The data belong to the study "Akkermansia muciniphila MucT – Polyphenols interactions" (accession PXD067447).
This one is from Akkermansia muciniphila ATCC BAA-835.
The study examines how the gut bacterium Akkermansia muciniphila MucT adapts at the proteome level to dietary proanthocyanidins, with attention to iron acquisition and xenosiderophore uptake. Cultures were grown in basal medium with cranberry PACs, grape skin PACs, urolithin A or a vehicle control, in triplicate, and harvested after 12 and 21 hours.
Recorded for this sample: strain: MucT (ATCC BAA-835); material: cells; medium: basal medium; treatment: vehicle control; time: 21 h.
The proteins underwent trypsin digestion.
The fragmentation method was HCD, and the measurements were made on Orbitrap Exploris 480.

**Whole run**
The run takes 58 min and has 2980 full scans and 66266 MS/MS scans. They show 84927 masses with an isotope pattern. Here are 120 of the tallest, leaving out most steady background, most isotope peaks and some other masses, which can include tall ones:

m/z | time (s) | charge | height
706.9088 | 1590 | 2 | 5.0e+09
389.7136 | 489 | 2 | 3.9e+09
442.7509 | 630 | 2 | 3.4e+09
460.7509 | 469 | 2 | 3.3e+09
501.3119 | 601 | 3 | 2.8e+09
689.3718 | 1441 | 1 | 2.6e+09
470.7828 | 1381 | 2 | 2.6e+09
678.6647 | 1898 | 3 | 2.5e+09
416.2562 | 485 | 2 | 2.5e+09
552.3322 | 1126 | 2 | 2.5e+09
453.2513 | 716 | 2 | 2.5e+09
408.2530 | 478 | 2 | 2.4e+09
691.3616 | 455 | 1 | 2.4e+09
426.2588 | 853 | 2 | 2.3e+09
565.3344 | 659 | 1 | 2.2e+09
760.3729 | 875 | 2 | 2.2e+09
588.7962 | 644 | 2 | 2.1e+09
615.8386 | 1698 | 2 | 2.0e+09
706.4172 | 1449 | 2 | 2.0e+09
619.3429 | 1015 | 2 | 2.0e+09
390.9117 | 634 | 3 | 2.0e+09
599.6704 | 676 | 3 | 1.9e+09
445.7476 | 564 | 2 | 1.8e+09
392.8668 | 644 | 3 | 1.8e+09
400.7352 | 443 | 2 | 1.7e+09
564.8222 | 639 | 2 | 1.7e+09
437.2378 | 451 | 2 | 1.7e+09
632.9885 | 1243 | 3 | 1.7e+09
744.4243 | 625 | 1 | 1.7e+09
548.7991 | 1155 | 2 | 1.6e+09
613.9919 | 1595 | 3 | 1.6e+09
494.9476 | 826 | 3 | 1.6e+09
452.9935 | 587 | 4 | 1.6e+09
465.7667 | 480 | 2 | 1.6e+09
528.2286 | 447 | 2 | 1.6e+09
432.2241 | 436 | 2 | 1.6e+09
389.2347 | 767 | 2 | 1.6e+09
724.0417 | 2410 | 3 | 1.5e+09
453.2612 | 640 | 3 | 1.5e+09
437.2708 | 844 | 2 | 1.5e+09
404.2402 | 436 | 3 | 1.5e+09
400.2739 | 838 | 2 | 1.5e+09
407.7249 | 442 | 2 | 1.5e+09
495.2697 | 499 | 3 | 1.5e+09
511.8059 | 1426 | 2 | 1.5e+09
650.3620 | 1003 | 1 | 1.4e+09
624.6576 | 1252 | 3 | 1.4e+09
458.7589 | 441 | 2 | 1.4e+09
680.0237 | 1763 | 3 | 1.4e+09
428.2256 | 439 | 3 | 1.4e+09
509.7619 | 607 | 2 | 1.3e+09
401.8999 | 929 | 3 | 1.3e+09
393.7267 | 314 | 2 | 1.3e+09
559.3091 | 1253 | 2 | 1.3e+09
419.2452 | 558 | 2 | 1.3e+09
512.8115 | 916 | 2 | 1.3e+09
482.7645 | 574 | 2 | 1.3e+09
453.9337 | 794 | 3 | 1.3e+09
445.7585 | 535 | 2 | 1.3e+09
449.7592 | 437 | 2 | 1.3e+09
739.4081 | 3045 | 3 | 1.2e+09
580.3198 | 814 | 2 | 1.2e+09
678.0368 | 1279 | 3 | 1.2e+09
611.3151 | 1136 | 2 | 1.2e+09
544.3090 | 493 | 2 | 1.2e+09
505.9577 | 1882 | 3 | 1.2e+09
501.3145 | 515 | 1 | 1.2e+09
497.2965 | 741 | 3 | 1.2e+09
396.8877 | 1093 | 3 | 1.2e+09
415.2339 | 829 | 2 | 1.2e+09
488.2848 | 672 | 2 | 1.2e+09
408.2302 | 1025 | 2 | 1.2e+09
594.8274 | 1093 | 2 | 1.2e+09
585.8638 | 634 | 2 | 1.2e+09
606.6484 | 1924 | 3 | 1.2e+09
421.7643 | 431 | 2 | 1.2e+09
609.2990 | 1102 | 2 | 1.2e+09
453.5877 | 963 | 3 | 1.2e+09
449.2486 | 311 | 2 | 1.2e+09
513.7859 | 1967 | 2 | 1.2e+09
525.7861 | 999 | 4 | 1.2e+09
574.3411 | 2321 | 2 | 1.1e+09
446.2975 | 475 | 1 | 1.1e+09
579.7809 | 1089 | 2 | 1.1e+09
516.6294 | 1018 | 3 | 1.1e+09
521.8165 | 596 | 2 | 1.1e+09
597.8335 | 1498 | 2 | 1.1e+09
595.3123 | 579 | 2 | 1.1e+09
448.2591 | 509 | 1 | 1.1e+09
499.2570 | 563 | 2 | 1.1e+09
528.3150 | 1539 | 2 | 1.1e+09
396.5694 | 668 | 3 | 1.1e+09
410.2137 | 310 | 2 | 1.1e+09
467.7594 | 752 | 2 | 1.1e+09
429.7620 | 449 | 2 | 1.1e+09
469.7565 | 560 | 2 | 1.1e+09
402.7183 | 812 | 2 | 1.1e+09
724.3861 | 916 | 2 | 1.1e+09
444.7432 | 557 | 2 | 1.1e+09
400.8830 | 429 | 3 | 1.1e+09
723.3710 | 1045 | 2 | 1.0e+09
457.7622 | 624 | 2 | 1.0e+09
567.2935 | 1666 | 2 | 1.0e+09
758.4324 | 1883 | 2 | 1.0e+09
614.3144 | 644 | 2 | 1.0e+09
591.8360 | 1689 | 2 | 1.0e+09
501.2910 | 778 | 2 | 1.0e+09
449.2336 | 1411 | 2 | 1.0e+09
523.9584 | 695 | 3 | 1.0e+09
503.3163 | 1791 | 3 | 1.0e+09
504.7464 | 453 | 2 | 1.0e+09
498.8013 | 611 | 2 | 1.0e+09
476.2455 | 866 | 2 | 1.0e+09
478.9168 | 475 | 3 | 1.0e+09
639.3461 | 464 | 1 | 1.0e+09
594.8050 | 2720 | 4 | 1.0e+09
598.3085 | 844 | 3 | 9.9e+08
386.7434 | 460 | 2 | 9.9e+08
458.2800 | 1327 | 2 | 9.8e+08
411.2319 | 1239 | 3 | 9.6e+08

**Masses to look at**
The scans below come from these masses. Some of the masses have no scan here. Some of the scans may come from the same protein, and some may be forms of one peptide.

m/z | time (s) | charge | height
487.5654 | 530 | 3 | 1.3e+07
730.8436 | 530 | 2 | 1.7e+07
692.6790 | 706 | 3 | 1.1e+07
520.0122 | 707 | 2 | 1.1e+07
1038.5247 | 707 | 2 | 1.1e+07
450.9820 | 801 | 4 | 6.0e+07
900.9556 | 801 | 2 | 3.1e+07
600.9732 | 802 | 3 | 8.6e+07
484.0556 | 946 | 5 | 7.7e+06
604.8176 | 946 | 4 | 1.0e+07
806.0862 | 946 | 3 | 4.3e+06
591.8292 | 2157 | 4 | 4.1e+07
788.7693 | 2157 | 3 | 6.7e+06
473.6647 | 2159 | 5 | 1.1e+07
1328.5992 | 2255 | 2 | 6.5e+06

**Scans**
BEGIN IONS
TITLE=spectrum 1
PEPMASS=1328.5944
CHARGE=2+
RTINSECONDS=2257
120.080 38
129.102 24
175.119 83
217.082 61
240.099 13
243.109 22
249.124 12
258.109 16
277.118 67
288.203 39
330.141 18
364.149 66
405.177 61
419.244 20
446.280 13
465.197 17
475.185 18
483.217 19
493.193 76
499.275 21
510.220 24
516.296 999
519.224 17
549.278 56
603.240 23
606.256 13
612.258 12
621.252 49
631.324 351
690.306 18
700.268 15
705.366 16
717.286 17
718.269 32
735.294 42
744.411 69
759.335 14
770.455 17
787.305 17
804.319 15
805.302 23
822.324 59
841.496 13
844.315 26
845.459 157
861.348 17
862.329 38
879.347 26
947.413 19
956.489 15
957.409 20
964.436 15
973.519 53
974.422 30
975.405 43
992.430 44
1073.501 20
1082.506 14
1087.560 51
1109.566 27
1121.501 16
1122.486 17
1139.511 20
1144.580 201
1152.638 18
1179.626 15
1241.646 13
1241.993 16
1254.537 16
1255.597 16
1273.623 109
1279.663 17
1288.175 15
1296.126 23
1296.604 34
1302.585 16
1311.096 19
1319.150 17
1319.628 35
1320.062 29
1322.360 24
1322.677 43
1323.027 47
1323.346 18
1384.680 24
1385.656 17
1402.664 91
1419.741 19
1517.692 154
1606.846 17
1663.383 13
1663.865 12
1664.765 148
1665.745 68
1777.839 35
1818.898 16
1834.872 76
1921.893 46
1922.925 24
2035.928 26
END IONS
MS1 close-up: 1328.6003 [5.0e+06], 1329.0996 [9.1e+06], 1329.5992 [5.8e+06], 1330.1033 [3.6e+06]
Peptide: SEFEQNSGLFDEEGNQTIDPMLR [secure, 99%]
Source protein: site-specific DNA-methyltransferase (adenine-specific) (Amuc_1521, B2ULF5)
Assignments:
m/z 120.08: Imm-F
m/z 175.12: y1
m/z 217.08: b2
m/z 240.10: int EQ-18
m/z 243.11: int QN
m/z 249.12: int EF-28
m/z 258.11: int EQ
m/z 277.12: int EF
m/z 288.20: y2
m/z 330.14: int QNS
m/z 364.15: b3
m/z 405.18: int FEQ
m/z 419.24: y3
m/z 465.20: a4
m/z 475.19: b4-18
m/z 493.19: b4
m/z 499.28: y4-17
m/z 516.30: y4
m/z 519.22: int FEQN
m/z 603.24: b5-18
m/z 621.25: b5
m/z 631.32: y5
m/z 717.29: b6-18
m/z 718.27: b6-17
m/z 735.29: b6
m/z 744.41: y6
m/z 804.32: b7-18
m/z 805.30: b7-17
m/z 822.32: b7
m/z 845.46: y7
m/z 861.35: b8-18
m/z 862.33: b8-17
m/z 879.35: b8
m/z 956.49: y8-17
m/z 964.44: a9
m/z 973.52: y8
m/z 974.42: b9-18
m/z 975.41: b9-17
m/z 992.43: b9
m/z 1073.50: y19-18^2
m/z 1082.51: y19^2
m/z 1087.56: y9
m/z 1121.50: b10-18
m/z 1122.49: b10-17
m/z 1139.51: b10
m/z 1144.58: y10
m/z 1254.54: b11
m/z 1255.60: y11-18
m/z 1273.62: y11
m/z 1385.66: y12-17
m/z 1402.66: y12
m/z 1517.69: y13
m/z 1664.77: y14
m/z 1777.84: y15
m/z 1834.87: y16
m/z 1921.89: y17
m/z 2035.93: y18

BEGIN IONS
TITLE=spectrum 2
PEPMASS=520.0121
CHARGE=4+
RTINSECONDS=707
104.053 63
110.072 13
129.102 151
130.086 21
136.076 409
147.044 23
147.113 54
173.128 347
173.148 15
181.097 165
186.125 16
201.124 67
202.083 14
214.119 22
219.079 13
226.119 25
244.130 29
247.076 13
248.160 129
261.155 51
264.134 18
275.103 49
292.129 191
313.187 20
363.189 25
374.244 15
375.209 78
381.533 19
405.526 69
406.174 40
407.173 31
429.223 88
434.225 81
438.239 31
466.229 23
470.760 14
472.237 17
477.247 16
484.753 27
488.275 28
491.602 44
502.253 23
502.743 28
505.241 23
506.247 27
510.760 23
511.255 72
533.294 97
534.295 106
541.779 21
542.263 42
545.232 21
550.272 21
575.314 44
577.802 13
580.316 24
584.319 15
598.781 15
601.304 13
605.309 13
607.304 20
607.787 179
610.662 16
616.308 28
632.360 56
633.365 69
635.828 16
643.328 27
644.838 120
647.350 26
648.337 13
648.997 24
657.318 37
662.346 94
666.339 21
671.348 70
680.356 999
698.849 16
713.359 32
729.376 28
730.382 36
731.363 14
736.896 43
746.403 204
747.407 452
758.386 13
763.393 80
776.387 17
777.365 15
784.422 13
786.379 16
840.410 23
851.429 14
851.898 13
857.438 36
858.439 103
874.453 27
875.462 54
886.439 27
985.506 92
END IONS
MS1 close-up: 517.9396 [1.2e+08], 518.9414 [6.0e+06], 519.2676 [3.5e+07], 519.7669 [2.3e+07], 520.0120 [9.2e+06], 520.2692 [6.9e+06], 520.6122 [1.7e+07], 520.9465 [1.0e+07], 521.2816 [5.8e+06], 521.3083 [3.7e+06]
Peptide: MDKLKMQSHDVTSSNINK picked at isotope +1 [secure, 99%]
Source protein: site-specific DNA-methyltransferase (adenine-specific) (Amuc_1521, B2ULF5)
Assignments:
m/z 104.05: Imm-M
m/z 110.07: Imm-H
m/z 129.10: y1-18
m/z 130.09: y1-17
m/z 147.11: y1
m/z 219.08: a2
m/z 244.13: y2-17
m/z 247.08: b2
m/z 261.16: y2
m/z 374.24: y3
m/z 405.53: b10^3
m/z 429.22: b7-18^2
m/z 472.24: b12^3
m/z 550.27: b9^2
m/z 575.31: y5
m/z 598.78: b10-18^2
m/z 607.79: b10^2
m/z 610.66: y16^3
m/z 649.00: y17^3
m/z 657.32: b11^2
m/z 662.35: y6
m/z 729.38: b6-18
m/z 730.38: b6-18 M+1
m/z 763.39: y7
m/z 851.43: y15^2
m/z 851.90: b15^2
m/z 857.44: b7-18
m/z 858.44: b7-18 M+1

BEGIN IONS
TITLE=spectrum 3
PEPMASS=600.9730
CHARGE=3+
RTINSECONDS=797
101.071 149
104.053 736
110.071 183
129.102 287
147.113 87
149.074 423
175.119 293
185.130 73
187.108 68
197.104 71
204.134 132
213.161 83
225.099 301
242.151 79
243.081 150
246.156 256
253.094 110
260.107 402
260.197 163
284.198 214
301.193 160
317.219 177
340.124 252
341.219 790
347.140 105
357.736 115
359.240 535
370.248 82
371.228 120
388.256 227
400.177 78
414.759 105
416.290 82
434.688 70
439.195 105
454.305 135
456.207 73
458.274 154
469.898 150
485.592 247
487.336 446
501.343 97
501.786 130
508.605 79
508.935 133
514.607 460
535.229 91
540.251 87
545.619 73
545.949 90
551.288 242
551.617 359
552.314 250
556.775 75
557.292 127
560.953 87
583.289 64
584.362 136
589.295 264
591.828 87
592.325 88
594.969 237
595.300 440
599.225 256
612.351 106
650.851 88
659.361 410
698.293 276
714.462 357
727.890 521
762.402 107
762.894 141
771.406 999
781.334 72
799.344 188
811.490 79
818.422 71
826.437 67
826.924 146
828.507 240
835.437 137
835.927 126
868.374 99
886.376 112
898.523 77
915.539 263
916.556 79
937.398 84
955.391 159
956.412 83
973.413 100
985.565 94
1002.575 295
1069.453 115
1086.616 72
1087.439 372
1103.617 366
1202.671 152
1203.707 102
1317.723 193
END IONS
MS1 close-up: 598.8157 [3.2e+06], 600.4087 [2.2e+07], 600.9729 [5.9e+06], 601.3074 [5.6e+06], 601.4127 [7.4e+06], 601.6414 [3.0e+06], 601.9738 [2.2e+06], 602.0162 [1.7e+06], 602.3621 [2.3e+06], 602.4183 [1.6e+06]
Peptide: MQSHDVTSSNINKIAR [secure, 99%]
Source protein: site-specific DNA-methyltransferase (adenine-specific) (Amuc_1521, B2ULF5)
Assignments:
m/z 101.07: Imm-Q
m/z 104.05: Imm-M
m/z 110.07: Imm-H
m/z 175.12: y1
m/z 185.13: int IA
m/z 197.10: int SH-28
m/z 225.10: int SH
m/z 243.08: b2-17
m/z 246.16: y2
m/z 253.09: int HD
m/z 260.11: b2
m/z 301.19: y5^2
m/z 340.12: int SHD
m/z 347.14: b3
m/z 357.74: y6^2
m/z 359.24: y3
m/z 400.18: b7^2
m/z 414.76: y7^2
m/z 434.69: b8-18^2
m/z 439.20: int SHDV
m/z 458.27: y8^2
m/z 485.59: y13^3
m/z 487.34: y4
m/z 501.79: y9^2
m/z 514.61: y14^3
m/z 535.23: b10-18^2
m/z 552.31: y10^2
m/z 557.29: y15^3
m/z 594.97: precursor-18^3
m/z 595.30: precursor-17^3
m/z 599.23: b5
m/z 650.85: y12-17^2
m/z 659.36: y12^2
m/z 698.29: b6
m/z 714.46: y6
m/z 727.89: y13^2
m/z 762.40: y14-18^2
m/z 762.89: y14-17^2
m/z 771.41: y14^2
m/z 781.33: b7-18
m/z 799.34: b7
m/z 826.44: y15-18^2
m/z 826.92: y15-17^2
m/z 828.51: y7
m/z 835.44: y15^2
m/z 886.38: b8
m/z 915.54: y8
m/z 955.39: b9-18
m/z 973.41: b9
m/z 1002.58: y9
m/z 1087.44: b10
m/z 1103.62: y10
m/z 1317.72: y12

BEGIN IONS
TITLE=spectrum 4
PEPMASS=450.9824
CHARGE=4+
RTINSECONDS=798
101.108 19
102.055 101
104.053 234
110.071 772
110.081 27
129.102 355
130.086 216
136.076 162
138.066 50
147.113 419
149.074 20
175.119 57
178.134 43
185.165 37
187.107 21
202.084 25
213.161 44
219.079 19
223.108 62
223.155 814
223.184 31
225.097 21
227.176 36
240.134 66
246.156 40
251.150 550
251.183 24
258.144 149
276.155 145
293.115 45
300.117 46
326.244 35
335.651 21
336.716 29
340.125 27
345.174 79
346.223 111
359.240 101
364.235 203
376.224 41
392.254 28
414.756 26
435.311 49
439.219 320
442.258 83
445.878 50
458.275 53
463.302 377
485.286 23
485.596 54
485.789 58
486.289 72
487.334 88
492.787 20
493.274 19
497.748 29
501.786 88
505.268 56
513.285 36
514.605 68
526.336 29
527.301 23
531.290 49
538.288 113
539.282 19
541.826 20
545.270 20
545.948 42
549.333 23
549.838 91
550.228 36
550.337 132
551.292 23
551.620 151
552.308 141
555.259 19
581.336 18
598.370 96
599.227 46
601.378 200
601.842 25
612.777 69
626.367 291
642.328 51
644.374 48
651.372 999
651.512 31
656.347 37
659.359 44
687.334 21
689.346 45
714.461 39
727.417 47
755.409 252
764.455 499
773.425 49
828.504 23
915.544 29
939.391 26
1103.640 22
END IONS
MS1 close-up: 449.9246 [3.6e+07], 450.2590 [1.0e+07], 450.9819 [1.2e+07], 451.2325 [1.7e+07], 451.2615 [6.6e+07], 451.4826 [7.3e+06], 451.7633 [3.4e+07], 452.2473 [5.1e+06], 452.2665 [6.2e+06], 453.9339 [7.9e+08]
Same neutral mass as scan 3, at another charge and at about the same time. Shared peaks include that scan's y7^2, y8, y8^2, y9^2, y10^2, y12^2, y13^3 and y14^3.
Peptide: MQSHDVTSSNINKIAR [secure, 99%]
Source protein: site-specific DNA-methyltransferase (adenine-specific) (Amuc_1521, B2ULF5)
Assignments:
m/z 101.11: Imm-K
m/z 104.05: Imm-M
m/z 110.07: Imm-H
m/z 175.12: y1
m/z 246.16: y2
m/z 300.12: b5^2
m/z 340.13: int SHD
m/z 359.24: y3
m/z 414.76: y7^2
m/z 458.28: y8^2
m/z 485.60: y13^3
m/z 487.33: y4
m/z 492.79: y9-18^2
m/z 493.27: y9-17^2
m/z 501.79: y9^2
m/z 514.61: y14^3
m/z 552.31: y10^2
m/z 599.23: b5
m/z 601.38: y5
m/z 601.84: y11^2
m/z 659.36: y12^2
m/z 714.46: y6
m/z 828.50: y7
m/z 915.54: y8
Probable co-eluting peptide: HILVYEK (2+), giving y1 147.11, b2 251.15, y2 276.16, b3 364.24, y3 439.22, b4 463.30, y4 538.29, b5 626.37, y5 651.37, b6 755.41, y6 764.46

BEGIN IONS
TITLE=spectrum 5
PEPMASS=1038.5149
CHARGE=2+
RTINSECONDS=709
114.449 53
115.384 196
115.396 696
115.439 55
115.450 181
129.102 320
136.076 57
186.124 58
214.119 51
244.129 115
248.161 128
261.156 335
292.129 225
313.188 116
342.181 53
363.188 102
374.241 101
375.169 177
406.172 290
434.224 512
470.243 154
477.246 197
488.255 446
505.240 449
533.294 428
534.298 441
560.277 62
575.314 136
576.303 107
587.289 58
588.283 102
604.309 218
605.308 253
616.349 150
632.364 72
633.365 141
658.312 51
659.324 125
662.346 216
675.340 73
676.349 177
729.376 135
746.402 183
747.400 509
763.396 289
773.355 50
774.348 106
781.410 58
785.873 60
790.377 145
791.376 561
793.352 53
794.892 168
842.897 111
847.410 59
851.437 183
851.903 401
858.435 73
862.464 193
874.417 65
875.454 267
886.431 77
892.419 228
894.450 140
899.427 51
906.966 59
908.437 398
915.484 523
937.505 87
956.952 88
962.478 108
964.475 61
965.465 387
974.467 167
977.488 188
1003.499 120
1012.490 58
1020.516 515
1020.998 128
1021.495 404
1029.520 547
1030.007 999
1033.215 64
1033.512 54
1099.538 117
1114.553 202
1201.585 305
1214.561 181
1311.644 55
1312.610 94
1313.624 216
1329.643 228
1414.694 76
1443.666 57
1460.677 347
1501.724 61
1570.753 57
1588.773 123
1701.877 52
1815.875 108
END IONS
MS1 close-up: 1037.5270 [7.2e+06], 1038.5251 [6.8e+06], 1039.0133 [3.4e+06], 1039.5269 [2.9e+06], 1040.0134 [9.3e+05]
Peptide: MDKLKMQSHDVTSSNINK [secure, 99%]
Source protein: site-specific DNA-methyltransferase (adenine-specific) (Amuc_1521, B2ULF5)
Assignments:
m/z 129.10: y1-18
m/z 244.13: y2-17
m/z 261.16: y2
m/z 342.18: int NIN
m/z 374.24: y3
m/z 375.17: b3
m/z 470.24: b4-18
m/z 488.26: b4
m/z 575.31: y5
m/z 616.35: b5
m/z 662.35: y6
m/z 729.38: b6-18
m/z 747.40: b6
m/z 763.40: y7
m/z 785.87: b14-18^2
m/z 794.89: b14^2
m/z 842.90: b15-18^2
m/z 851.44: y15^2
m/z 851.90: b15^2
m/z 858.44: b7-17
m/z 862.46: y8
m/z 875.45: b7
m/z 899.43: b16-18^2
m/z 906.97: y16-17^2
m/z 908.44: b16^2
m/z 915.48: y16^2
m/z 956.95: b17-17^2
m/z 962.48: b8
m/z 964.48: y17-17^2
m/z 965.47: b17^2
m/z 977.49: y9
m/z 1029.52: precursor-18^2
m/z 1030.01: precursor-17^2
m/z 1099.54: b9
m/z 1114.55: y10
m/z 1201.59: y11
m/z 1214.56: b10
m/z 1311.64: y12-18
m/z 1312.61: y12-17
m/z 1313.62: b11
m/z 1329.64: y12
m/z 1414.69: b12
m/z 1443.67: y13-17
m/z 1460.68: y13
m/z 1501.72: b13
m/z 1570.75: b14-18
m/z 1588.77: b14
m/z 1701.88: y15
m/z 1815.88: b16

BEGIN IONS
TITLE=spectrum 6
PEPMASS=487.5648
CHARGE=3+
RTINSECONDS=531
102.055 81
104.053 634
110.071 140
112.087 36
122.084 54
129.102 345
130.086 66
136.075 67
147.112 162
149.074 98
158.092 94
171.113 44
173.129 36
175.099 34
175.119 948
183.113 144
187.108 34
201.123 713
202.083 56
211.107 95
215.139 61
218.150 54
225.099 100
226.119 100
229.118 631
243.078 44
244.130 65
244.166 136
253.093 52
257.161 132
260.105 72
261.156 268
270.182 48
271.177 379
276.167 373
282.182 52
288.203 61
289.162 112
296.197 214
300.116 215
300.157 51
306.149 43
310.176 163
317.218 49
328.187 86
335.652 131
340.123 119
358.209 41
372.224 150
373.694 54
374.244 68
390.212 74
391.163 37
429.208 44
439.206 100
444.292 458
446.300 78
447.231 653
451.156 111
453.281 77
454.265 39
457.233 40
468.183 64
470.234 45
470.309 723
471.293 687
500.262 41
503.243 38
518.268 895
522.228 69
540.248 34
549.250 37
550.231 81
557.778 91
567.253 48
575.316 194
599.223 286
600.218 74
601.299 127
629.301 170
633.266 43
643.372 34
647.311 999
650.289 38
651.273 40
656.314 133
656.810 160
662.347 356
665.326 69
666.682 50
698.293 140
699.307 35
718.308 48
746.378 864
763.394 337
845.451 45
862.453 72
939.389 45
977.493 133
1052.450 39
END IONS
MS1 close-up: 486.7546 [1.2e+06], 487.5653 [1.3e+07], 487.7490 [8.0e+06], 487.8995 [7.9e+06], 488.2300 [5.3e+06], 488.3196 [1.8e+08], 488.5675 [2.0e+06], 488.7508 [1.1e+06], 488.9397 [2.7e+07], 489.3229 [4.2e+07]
Against scan 3, this peptide measures about 340.22 Da lighter. Shared peaks include scan 3's b2, b5 and b6. Moved by the same mass: scan 3's y4 to 147.11 (y1 here), y6 to 374.24 (y3 here), y8 to 575.32 (y5 here), y9 to 662.35 (y6 here), y10 to 763.39 (y7 here).
Peptide: MQSHDVTSSNINK [secure, 99%]
Source protein: site-specific DNA-methyltransferase (adenine-specific) (Amuc_1521, B2ULF5)
Assignments:
m/z 104.05: Imm-M
m/z 110.07: Imm-H
m/z 129.10: y1-18
m/z 130.09: y1-17
m/z 147.11: y1
m/z 243.08: b2-17
m/z 244.13: y2-17
m/z 260.11: b2
m/z 261.16: y2
m/z 300.12: b5^2
m/z 340.12: int SHD
m/z 374.24: y3
m/z 429.21: int SNIN
m/z 468.18: int QSHD
m/z 557.78: y10^2
m/z 575.32: y5
m/z 599.22: b5
m/z 601.30: y11^2
m/z 656.31: y12-18^2
m/z 656.81: y12-17^2
m/z 662.35: y6
m/z 665.33: y12^2
m/z 698.29: b6
m/z 763.39: y7
m/z 862.45: y8
m/z 977.49: y9
Probable co-eluting peptide: EVVEAGTGGR (2+), giving y1 175.12, b2 229.12, y3 289.16, b3 328.19, y4 390.21, y5 447.23, b4 457.23, y6 518.27, y7 647.31, y8 746.38, y9 845.45

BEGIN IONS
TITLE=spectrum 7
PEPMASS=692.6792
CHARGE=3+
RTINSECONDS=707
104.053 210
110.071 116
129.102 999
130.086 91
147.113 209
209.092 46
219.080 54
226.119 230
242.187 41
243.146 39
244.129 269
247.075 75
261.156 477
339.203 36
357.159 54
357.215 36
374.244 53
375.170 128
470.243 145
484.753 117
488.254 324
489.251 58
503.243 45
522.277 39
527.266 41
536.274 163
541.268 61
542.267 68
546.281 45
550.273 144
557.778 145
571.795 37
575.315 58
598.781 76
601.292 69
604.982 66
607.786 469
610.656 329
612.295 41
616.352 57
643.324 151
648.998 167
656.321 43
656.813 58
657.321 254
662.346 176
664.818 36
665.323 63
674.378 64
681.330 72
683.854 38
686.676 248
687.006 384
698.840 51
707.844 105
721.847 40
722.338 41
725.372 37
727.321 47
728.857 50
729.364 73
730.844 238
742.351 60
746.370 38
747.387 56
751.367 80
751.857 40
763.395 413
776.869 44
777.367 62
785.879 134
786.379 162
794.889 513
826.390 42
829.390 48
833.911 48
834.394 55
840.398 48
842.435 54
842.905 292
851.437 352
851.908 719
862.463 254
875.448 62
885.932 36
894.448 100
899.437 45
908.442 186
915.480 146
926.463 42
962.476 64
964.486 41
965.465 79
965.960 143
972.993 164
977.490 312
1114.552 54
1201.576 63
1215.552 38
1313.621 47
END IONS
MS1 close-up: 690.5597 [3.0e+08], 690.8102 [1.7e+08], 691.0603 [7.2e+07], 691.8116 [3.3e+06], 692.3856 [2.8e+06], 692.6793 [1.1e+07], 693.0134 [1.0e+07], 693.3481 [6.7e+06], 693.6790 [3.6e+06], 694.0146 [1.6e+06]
The same neutral mass as scan 5, at another charge and at about the same time. The peaks in common include scan 5's y6, y7, y8, y9, y10, y11, y15^2 and y16^2.
Peptide: MDKLKMQSHDVTSSNINK [secure, 99%]
Source protein: site-specific DNA-methyltransferase (adenine-specific) (Amuc_1521, B2ULF5)
Assignments:
m/z 104.05: Imm-M
m/z 110.07: Imm-H
m/z 129.10: y1-18
m/z 130.09: y1-17
m/z 147.11: y1
m/z 219.08: a2
m/z 242.19: int KL
m/z 243.15: y2-18
m/z 244.13: y2-17
m/z 247.08: b2
m/z 261.16: y2
m/z 357.16: b3-18
m/z 357.22: y3-17
m/z 374.24: y3
m/z 375.17: b3
m/z 470.24: b4-18
m/z 488.25: b4
m/z 489.25: y9^2
m/z 541.27: b9-18^2
m/z 550.27: b9^2
m/z 557.78: y10^2
m/z 575.32: y5
m/z 598.78: b10-18^2
m/z 601.29: y11^2
m/z 607.79: b10^2
m/z 610.66: y16^3
m/z 616.35: b5
m/z 649.00: y17^3
m/z 656.32: y12-18^2
m/z 656.81: y12-17^2
m/z 657.32: b11^2
m/z 662.35: y6
m/z 665.32: y12^2
m/z 686.68: precursor-18^3
m/z 687.01: precursor-17^3
m/z 698.84: b12-18^2
m/z 707.84: b12^2
m/z 721.85: y13-18^2
m/z 722.34: y13-17^2
m/z 730.84: y13^2
m/z 742.35: b13-18^2
m/z 746.37: y7-17
m/z 747.39: b6
m/z 751.37: b13^2
m/z 763.40: y7
m/z 785.88: b14-18^2
m/z 786.38: b14-18^2 M+1
m/z 842.44: y15-18^2
m/z 851.44: y15^2
m/z 862.46: y8
m/z 875.45: b7
m/z 899.44: b16-18^2
m/z 908.44: b16^2
m/z 915.48: y16^2
m/z 962.48: b8
m/z 964.49: y17-17^2
m/z 965.47: b17^2
m/z 965.96: b17^2 M+1
m/z 972.99: y17^2
m/z 977.49: y9
m/z 1114.55: y10
m/z 1201.58: y11
m/z 1313.62: b11

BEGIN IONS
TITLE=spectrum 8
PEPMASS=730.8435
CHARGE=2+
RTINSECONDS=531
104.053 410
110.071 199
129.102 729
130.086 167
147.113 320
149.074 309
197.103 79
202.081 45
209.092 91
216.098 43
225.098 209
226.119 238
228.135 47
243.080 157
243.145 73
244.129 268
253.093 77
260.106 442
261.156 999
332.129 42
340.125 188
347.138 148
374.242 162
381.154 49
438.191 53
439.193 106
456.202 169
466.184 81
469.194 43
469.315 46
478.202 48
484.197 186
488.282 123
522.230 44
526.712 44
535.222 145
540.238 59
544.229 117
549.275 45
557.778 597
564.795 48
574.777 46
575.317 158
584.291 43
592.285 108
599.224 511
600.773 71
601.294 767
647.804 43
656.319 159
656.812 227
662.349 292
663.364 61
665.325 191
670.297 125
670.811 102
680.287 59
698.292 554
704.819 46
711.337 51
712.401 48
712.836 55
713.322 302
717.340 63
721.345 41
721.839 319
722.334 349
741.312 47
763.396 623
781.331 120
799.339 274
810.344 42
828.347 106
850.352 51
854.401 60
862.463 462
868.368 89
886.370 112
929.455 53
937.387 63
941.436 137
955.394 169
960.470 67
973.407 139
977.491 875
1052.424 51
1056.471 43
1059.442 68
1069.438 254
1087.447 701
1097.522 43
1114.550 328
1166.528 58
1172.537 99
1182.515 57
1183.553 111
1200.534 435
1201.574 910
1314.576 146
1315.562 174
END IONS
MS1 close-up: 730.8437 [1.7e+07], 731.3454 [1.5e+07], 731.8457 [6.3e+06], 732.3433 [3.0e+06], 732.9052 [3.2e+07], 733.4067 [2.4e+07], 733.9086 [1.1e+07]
Same neutral mass as scan 6, at another charge and at about the same time. Recurring here: scan 6's y5, y6, y7, y8, y9, y10^2, y11^2 and y12^2.
Peptide: MQSHDVTSSNINK [secure, 99%]
Source protein: site-specific DNA-methyltransferase (adenine-specific) (Amuc_1521, B2ULF5)
Assignments:
m/z 104.05: Imm-M
m/z 110.07: Imm-H
m/z 129.10: y1-18
m/z 130.09: y1-17
m/z 147.11: y1
m/z 197.10: int SH-28
m/z 202.08: int SN
m/z 216.10: int QS
m/z 225.10: int SH
m/z 228.14: int NI
m/z 243.08: b2-17
m/z 243.15: y2-18
m/z 244.13: y2-17
m/z 253.09: int HD
m/z 260.11: b2
m/z 261.16: y2
m/z 340.13: int SHD
m/z 347.14: b3
m/z 374.24: y3
m/z 439.19: int SHDV
m/z 456.20: a4
m/z 466.18: b4-18
m/z 478.20: b9-18^2
m/z 484.20: b4
m/z 488.28: y4
m/z 535.22: b10-18^2
m/z 544.23: b10^2
m/z 557.78: y10^2
m/z 575.32: y5
m/z 592.29: y11-18^2
m/z 599.22: b5
m/z 600.77: b11^2
m/z 601.29: y11^2
m/z 656.32: y12-18^2
m/z 656.81: y12-17^2
m/z 662.35: y6
m/z 665.33: y12^2
m/z 670.30: a6
m/z 680.29: b6-18
m/z 698.29: b6
m/z 721.84: precursor-18^2
m/z 722.33: precursor-17^2
m/z 763.40: y7
m/z 781.33: b7-18
m/z 799.34: b7
m/z 862.46: y8
m/z 868.37: b8-18
m/z 886.37: b8
m/z 955.39: b9-18
m/z 960.47: y9-17
m/z 973.41: b9
m/z 977.49: y9
m/z 1069.44: b10-18
m/z 1087.45: b10
m/z 1097.52: y10-17
m/z 1114.55: y10
m/z 1172.54: a11
m/z 1182.52: b11-18
m/z 1200.53: b11
m/z 1201.57: y11
m/z 1314.58: b12

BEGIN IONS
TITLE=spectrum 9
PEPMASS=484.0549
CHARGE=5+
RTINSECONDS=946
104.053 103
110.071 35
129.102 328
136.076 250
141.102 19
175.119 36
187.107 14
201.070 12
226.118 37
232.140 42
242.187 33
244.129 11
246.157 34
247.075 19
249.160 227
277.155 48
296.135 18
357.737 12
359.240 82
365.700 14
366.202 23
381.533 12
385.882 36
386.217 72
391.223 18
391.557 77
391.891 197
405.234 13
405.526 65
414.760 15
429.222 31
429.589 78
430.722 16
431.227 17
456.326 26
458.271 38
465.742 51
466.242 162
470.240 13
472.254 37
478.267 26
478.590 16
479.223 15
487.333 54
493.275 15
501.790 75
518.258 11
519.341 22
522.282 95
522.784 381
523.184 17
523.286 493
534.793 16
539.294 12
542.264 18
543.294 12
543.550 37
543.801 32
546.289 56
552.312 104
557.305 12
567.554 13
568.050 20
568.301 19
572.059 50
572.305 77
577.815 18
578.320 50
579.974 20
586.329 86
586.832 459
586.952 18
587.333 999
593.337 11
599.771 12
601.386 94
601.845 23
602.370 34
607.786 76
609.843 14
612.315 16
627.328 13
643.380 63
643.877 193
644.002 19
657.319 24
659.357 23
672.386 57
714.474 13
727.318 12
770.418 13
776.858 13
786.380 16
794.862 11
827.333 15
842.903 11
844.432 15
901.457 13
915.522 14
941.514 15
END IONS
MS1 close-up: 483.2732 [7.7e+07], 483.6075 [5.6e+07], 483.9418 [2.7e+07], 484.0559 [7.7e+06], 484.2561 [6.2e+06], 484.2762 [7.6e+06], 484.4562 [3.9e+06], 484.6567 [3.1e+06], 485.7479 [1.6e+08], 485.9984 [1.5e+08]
Against scan 7, this peptide measures about 340.22 Da heavier. The peaks in common include scan 7's b2, b10^2 and b11^2. Moved by the same mass, divided by the ion's charge: scan 7's y1 to 487.33 (y4 here), y2 to 601.39 (y5 here), y3 to 714.47 (y6 here), y5 to 915.52 (y8 here), y9^2 to 659.36 (y12^2 here).
Peptide: MDKLKMQSHDVTSSNINKIAR [secure, 99%]
Source protein: site-specific DNA-methyltransferase (adenine-specific) (Amuc_1521, B2ULF5)
Assignments:
m/z 104.05: Imm-M
m/z 110.07: Imm-H
m/z 175.12: y1
m/z 246.16: y2
m/z 247.08: b2
m/z 357.74: y6^2
m/z 359.24: y3
m/z 405.53: b10^3
m/z 414.76: y7^2
m/z 429.22: b7-18^2
m/z 458.27: y8^2
m/z 470.24: b4-18
m/z 487.33: y4
m/z 493.28: y9-17^2
m/z 501.79: y9^2
m/z 543.80: y10-17^2
m/z 552.31: y10^2
m/z 593.34: y11-17^2
m/z 601.39: y5
m/z 601.85: y11^2
m/z 607.79: b10^2
m/z 657.32: b11^2
m/z 659.36: y12^2
m/z 714.47: y6
m/z 794.86: b14^2
m/z 842.90: b15-18^2
m/z 915.52: y8

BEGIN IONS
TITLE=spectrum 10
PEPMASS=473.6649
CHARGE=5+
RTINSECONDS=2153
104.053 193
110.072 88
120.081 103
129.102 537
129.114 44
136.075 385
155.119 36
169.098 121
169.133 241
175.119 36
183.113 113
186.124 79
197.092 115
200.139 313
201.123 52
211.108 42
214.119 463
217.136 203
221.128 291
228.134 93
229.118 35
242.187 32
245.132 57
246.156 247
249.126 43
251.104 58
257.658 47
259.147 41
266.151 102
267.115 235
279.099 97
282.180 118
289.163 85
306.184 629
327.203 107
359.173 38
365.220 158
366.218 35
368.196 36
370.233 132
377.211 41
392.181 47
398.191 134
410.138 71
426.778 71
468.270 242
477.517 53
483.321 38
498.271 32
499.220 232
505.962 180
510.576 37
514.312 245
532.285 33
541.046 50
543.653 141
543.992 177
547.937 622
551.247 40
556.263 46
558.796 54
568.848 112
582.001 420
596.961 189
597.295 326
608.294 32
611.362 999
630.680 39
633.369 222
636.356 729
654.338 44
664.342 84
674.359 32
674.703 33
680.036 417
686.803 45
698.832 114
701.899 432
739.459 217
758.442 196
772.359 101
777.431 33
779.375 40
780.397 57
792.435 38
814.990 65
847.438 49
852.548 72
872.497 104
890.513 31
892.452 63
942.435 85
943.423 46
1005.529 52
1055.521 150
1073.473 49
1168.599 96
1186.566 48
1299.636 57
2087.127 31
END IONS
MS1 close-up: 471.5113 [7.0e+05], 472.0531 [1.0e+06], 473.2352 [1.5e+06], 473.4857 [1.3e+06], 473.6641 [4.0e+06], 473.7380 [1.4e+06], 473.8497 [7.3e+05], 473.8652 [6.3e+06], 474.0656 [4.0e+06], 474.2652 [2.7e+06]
Peptide: VNLMYDILHEGNIIKPPKGGR [secure, 99%]
Source protein: site-specific DNA-methyltransferase (adenine-specific) (Amuc_1521, B2ULF5)
Assignments:
m/z 104.05: Imm-M
m/z 110.07: Imm-H
m/z 129.11: Imm-R
m/z 136.08: Imm-Y
m/z 175.12: y1
m/z 186.12: a2
m/z 197.09: b2-17
m/z 200.14: int NL-28
m/z 201.12: int DI-28
m/z 214.12: b2
m/z 217.14: int LM-28
m/z 228.13: int NL
m/z 229.12: int DI
m/z 242.19: int IK
m/z 245.13: int LM
m/z 251.10: int YD-28
m/z 257.66: y5^2
m/z 279.10: int YD
m/z 289.16: y3
m/z 306.18: y6^2
m/z 327.20: b3
m/z 359.17: int NLM
m/z 370.23: y7^2
m/z 392.18: int YDI
m/z 410.14: int MYD
m/z 426.78: y8^2
m/z 468.27: y13^3
m/z 483.32: y9^2
m/z 505.96: y14^3
m/z 514.31: y5
m/z 543.65: y15^3
m/z 543.99: y15^3 M+1
m/z 568.85: y11^2
m/z 582.00: y16^3
m/z 611.36: y6
m/z 633.37: y12^2
m/z 636.36: y17^3
m/z 680.04: y18^3
m/z 701.90: y13^2
m/z 739.46: y7
m/z 758.44: y14^2
m/z 814.99: y15^2
m/z 852.55: y8
m/z 872.50: y16^2

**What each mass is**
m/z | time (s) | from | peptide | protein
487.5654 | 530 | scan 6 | MQSHDVTSSNINK | site-specific DNA-methyltransferase (adenine-specific) (B2ULF5)
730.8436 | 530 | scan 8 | MQSHDVTSSNINK | site-specific DNA-methyltransferase (adenine-specific) (B2ULF5)
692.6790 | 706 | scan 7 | MDKLKMQSHDVTSSNINK | site-specific DNA-methyltransferase (adenine-specific) (B2ULF5)
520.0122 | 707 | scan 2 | MDKLKMQSHDVTSSNINK picked at isotope +1 | site-specific DNA-methyltransferase (adenine-specific) (B2ULF5)
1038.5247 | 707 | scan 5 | MDKLKMQSHDVTSSNINK | site-specific DNA-methyltransferase (adenine-specific) (B2ULF5)
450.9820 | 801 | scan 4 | MQSHDVTSSNINKIAR | site-specific DNA-methyltransferase (adenine-specific) (B2ULF5)
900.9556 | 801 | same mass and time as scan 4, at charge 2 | MQSHDVTSSNINKIAR | site-specific DNA-methyltransferase (adenine-specific) (B2ULF5)
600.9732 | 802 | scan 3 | MQSHDVTSSNINKIAR | site-specific DNA-methyltransferase (adenine-specific) (B2ULF5)
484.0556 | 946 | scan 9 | MDKLKMQSHDVTSSNINKIAR | site-specific DNA-methyltransferase (adenine-specific) (B2ULF5)
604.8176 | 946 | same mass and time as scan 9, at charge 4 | MDKLKMQSHDVTSSNINKIAR | site-specific DNA-methyltransferase (adenine-specific) (B2ULF5)
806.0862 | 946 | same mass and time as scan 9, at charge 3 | MDKLKMQSHDVTSSNINKIAR | site-specific DNA-methyltransferase (adenine-specific) (B2ULF5)
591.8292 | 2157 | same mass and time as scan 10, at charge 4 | VNLMYDILHEGNIIKPPKGGR | site-specific DNA-methyltransferase (adenine-specific) (B2ULF5)
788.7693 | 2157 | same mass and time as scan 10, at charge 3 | VNLMYDILHEGNIIKPPKGGR | site-specific DNA-methyltransferase (adenine-specific) (B2ULF5)
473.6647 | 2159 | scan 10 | VNLMYDILHEGNIIKPPKGGR | site-specific DNA-methyltransferase (adenine-specific) (B2ULF5)
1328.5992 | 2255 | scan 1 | SEFEQNSGLFDEEGNQTIDPMLR | site-specific DNA-methyltransferase (adenine-specific) (B2ULF5)

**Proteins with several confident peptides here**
- Scans 1, 2, 3, 4, 5, 6, 7, 8, 9 and 10: 6 peptides of site-specific DNA-methyltransferase (adenine-specific) (Amuc_1521, B2ULF5). These scans cover residues 1-21, 147-169 and 303-323 of its 632 residues.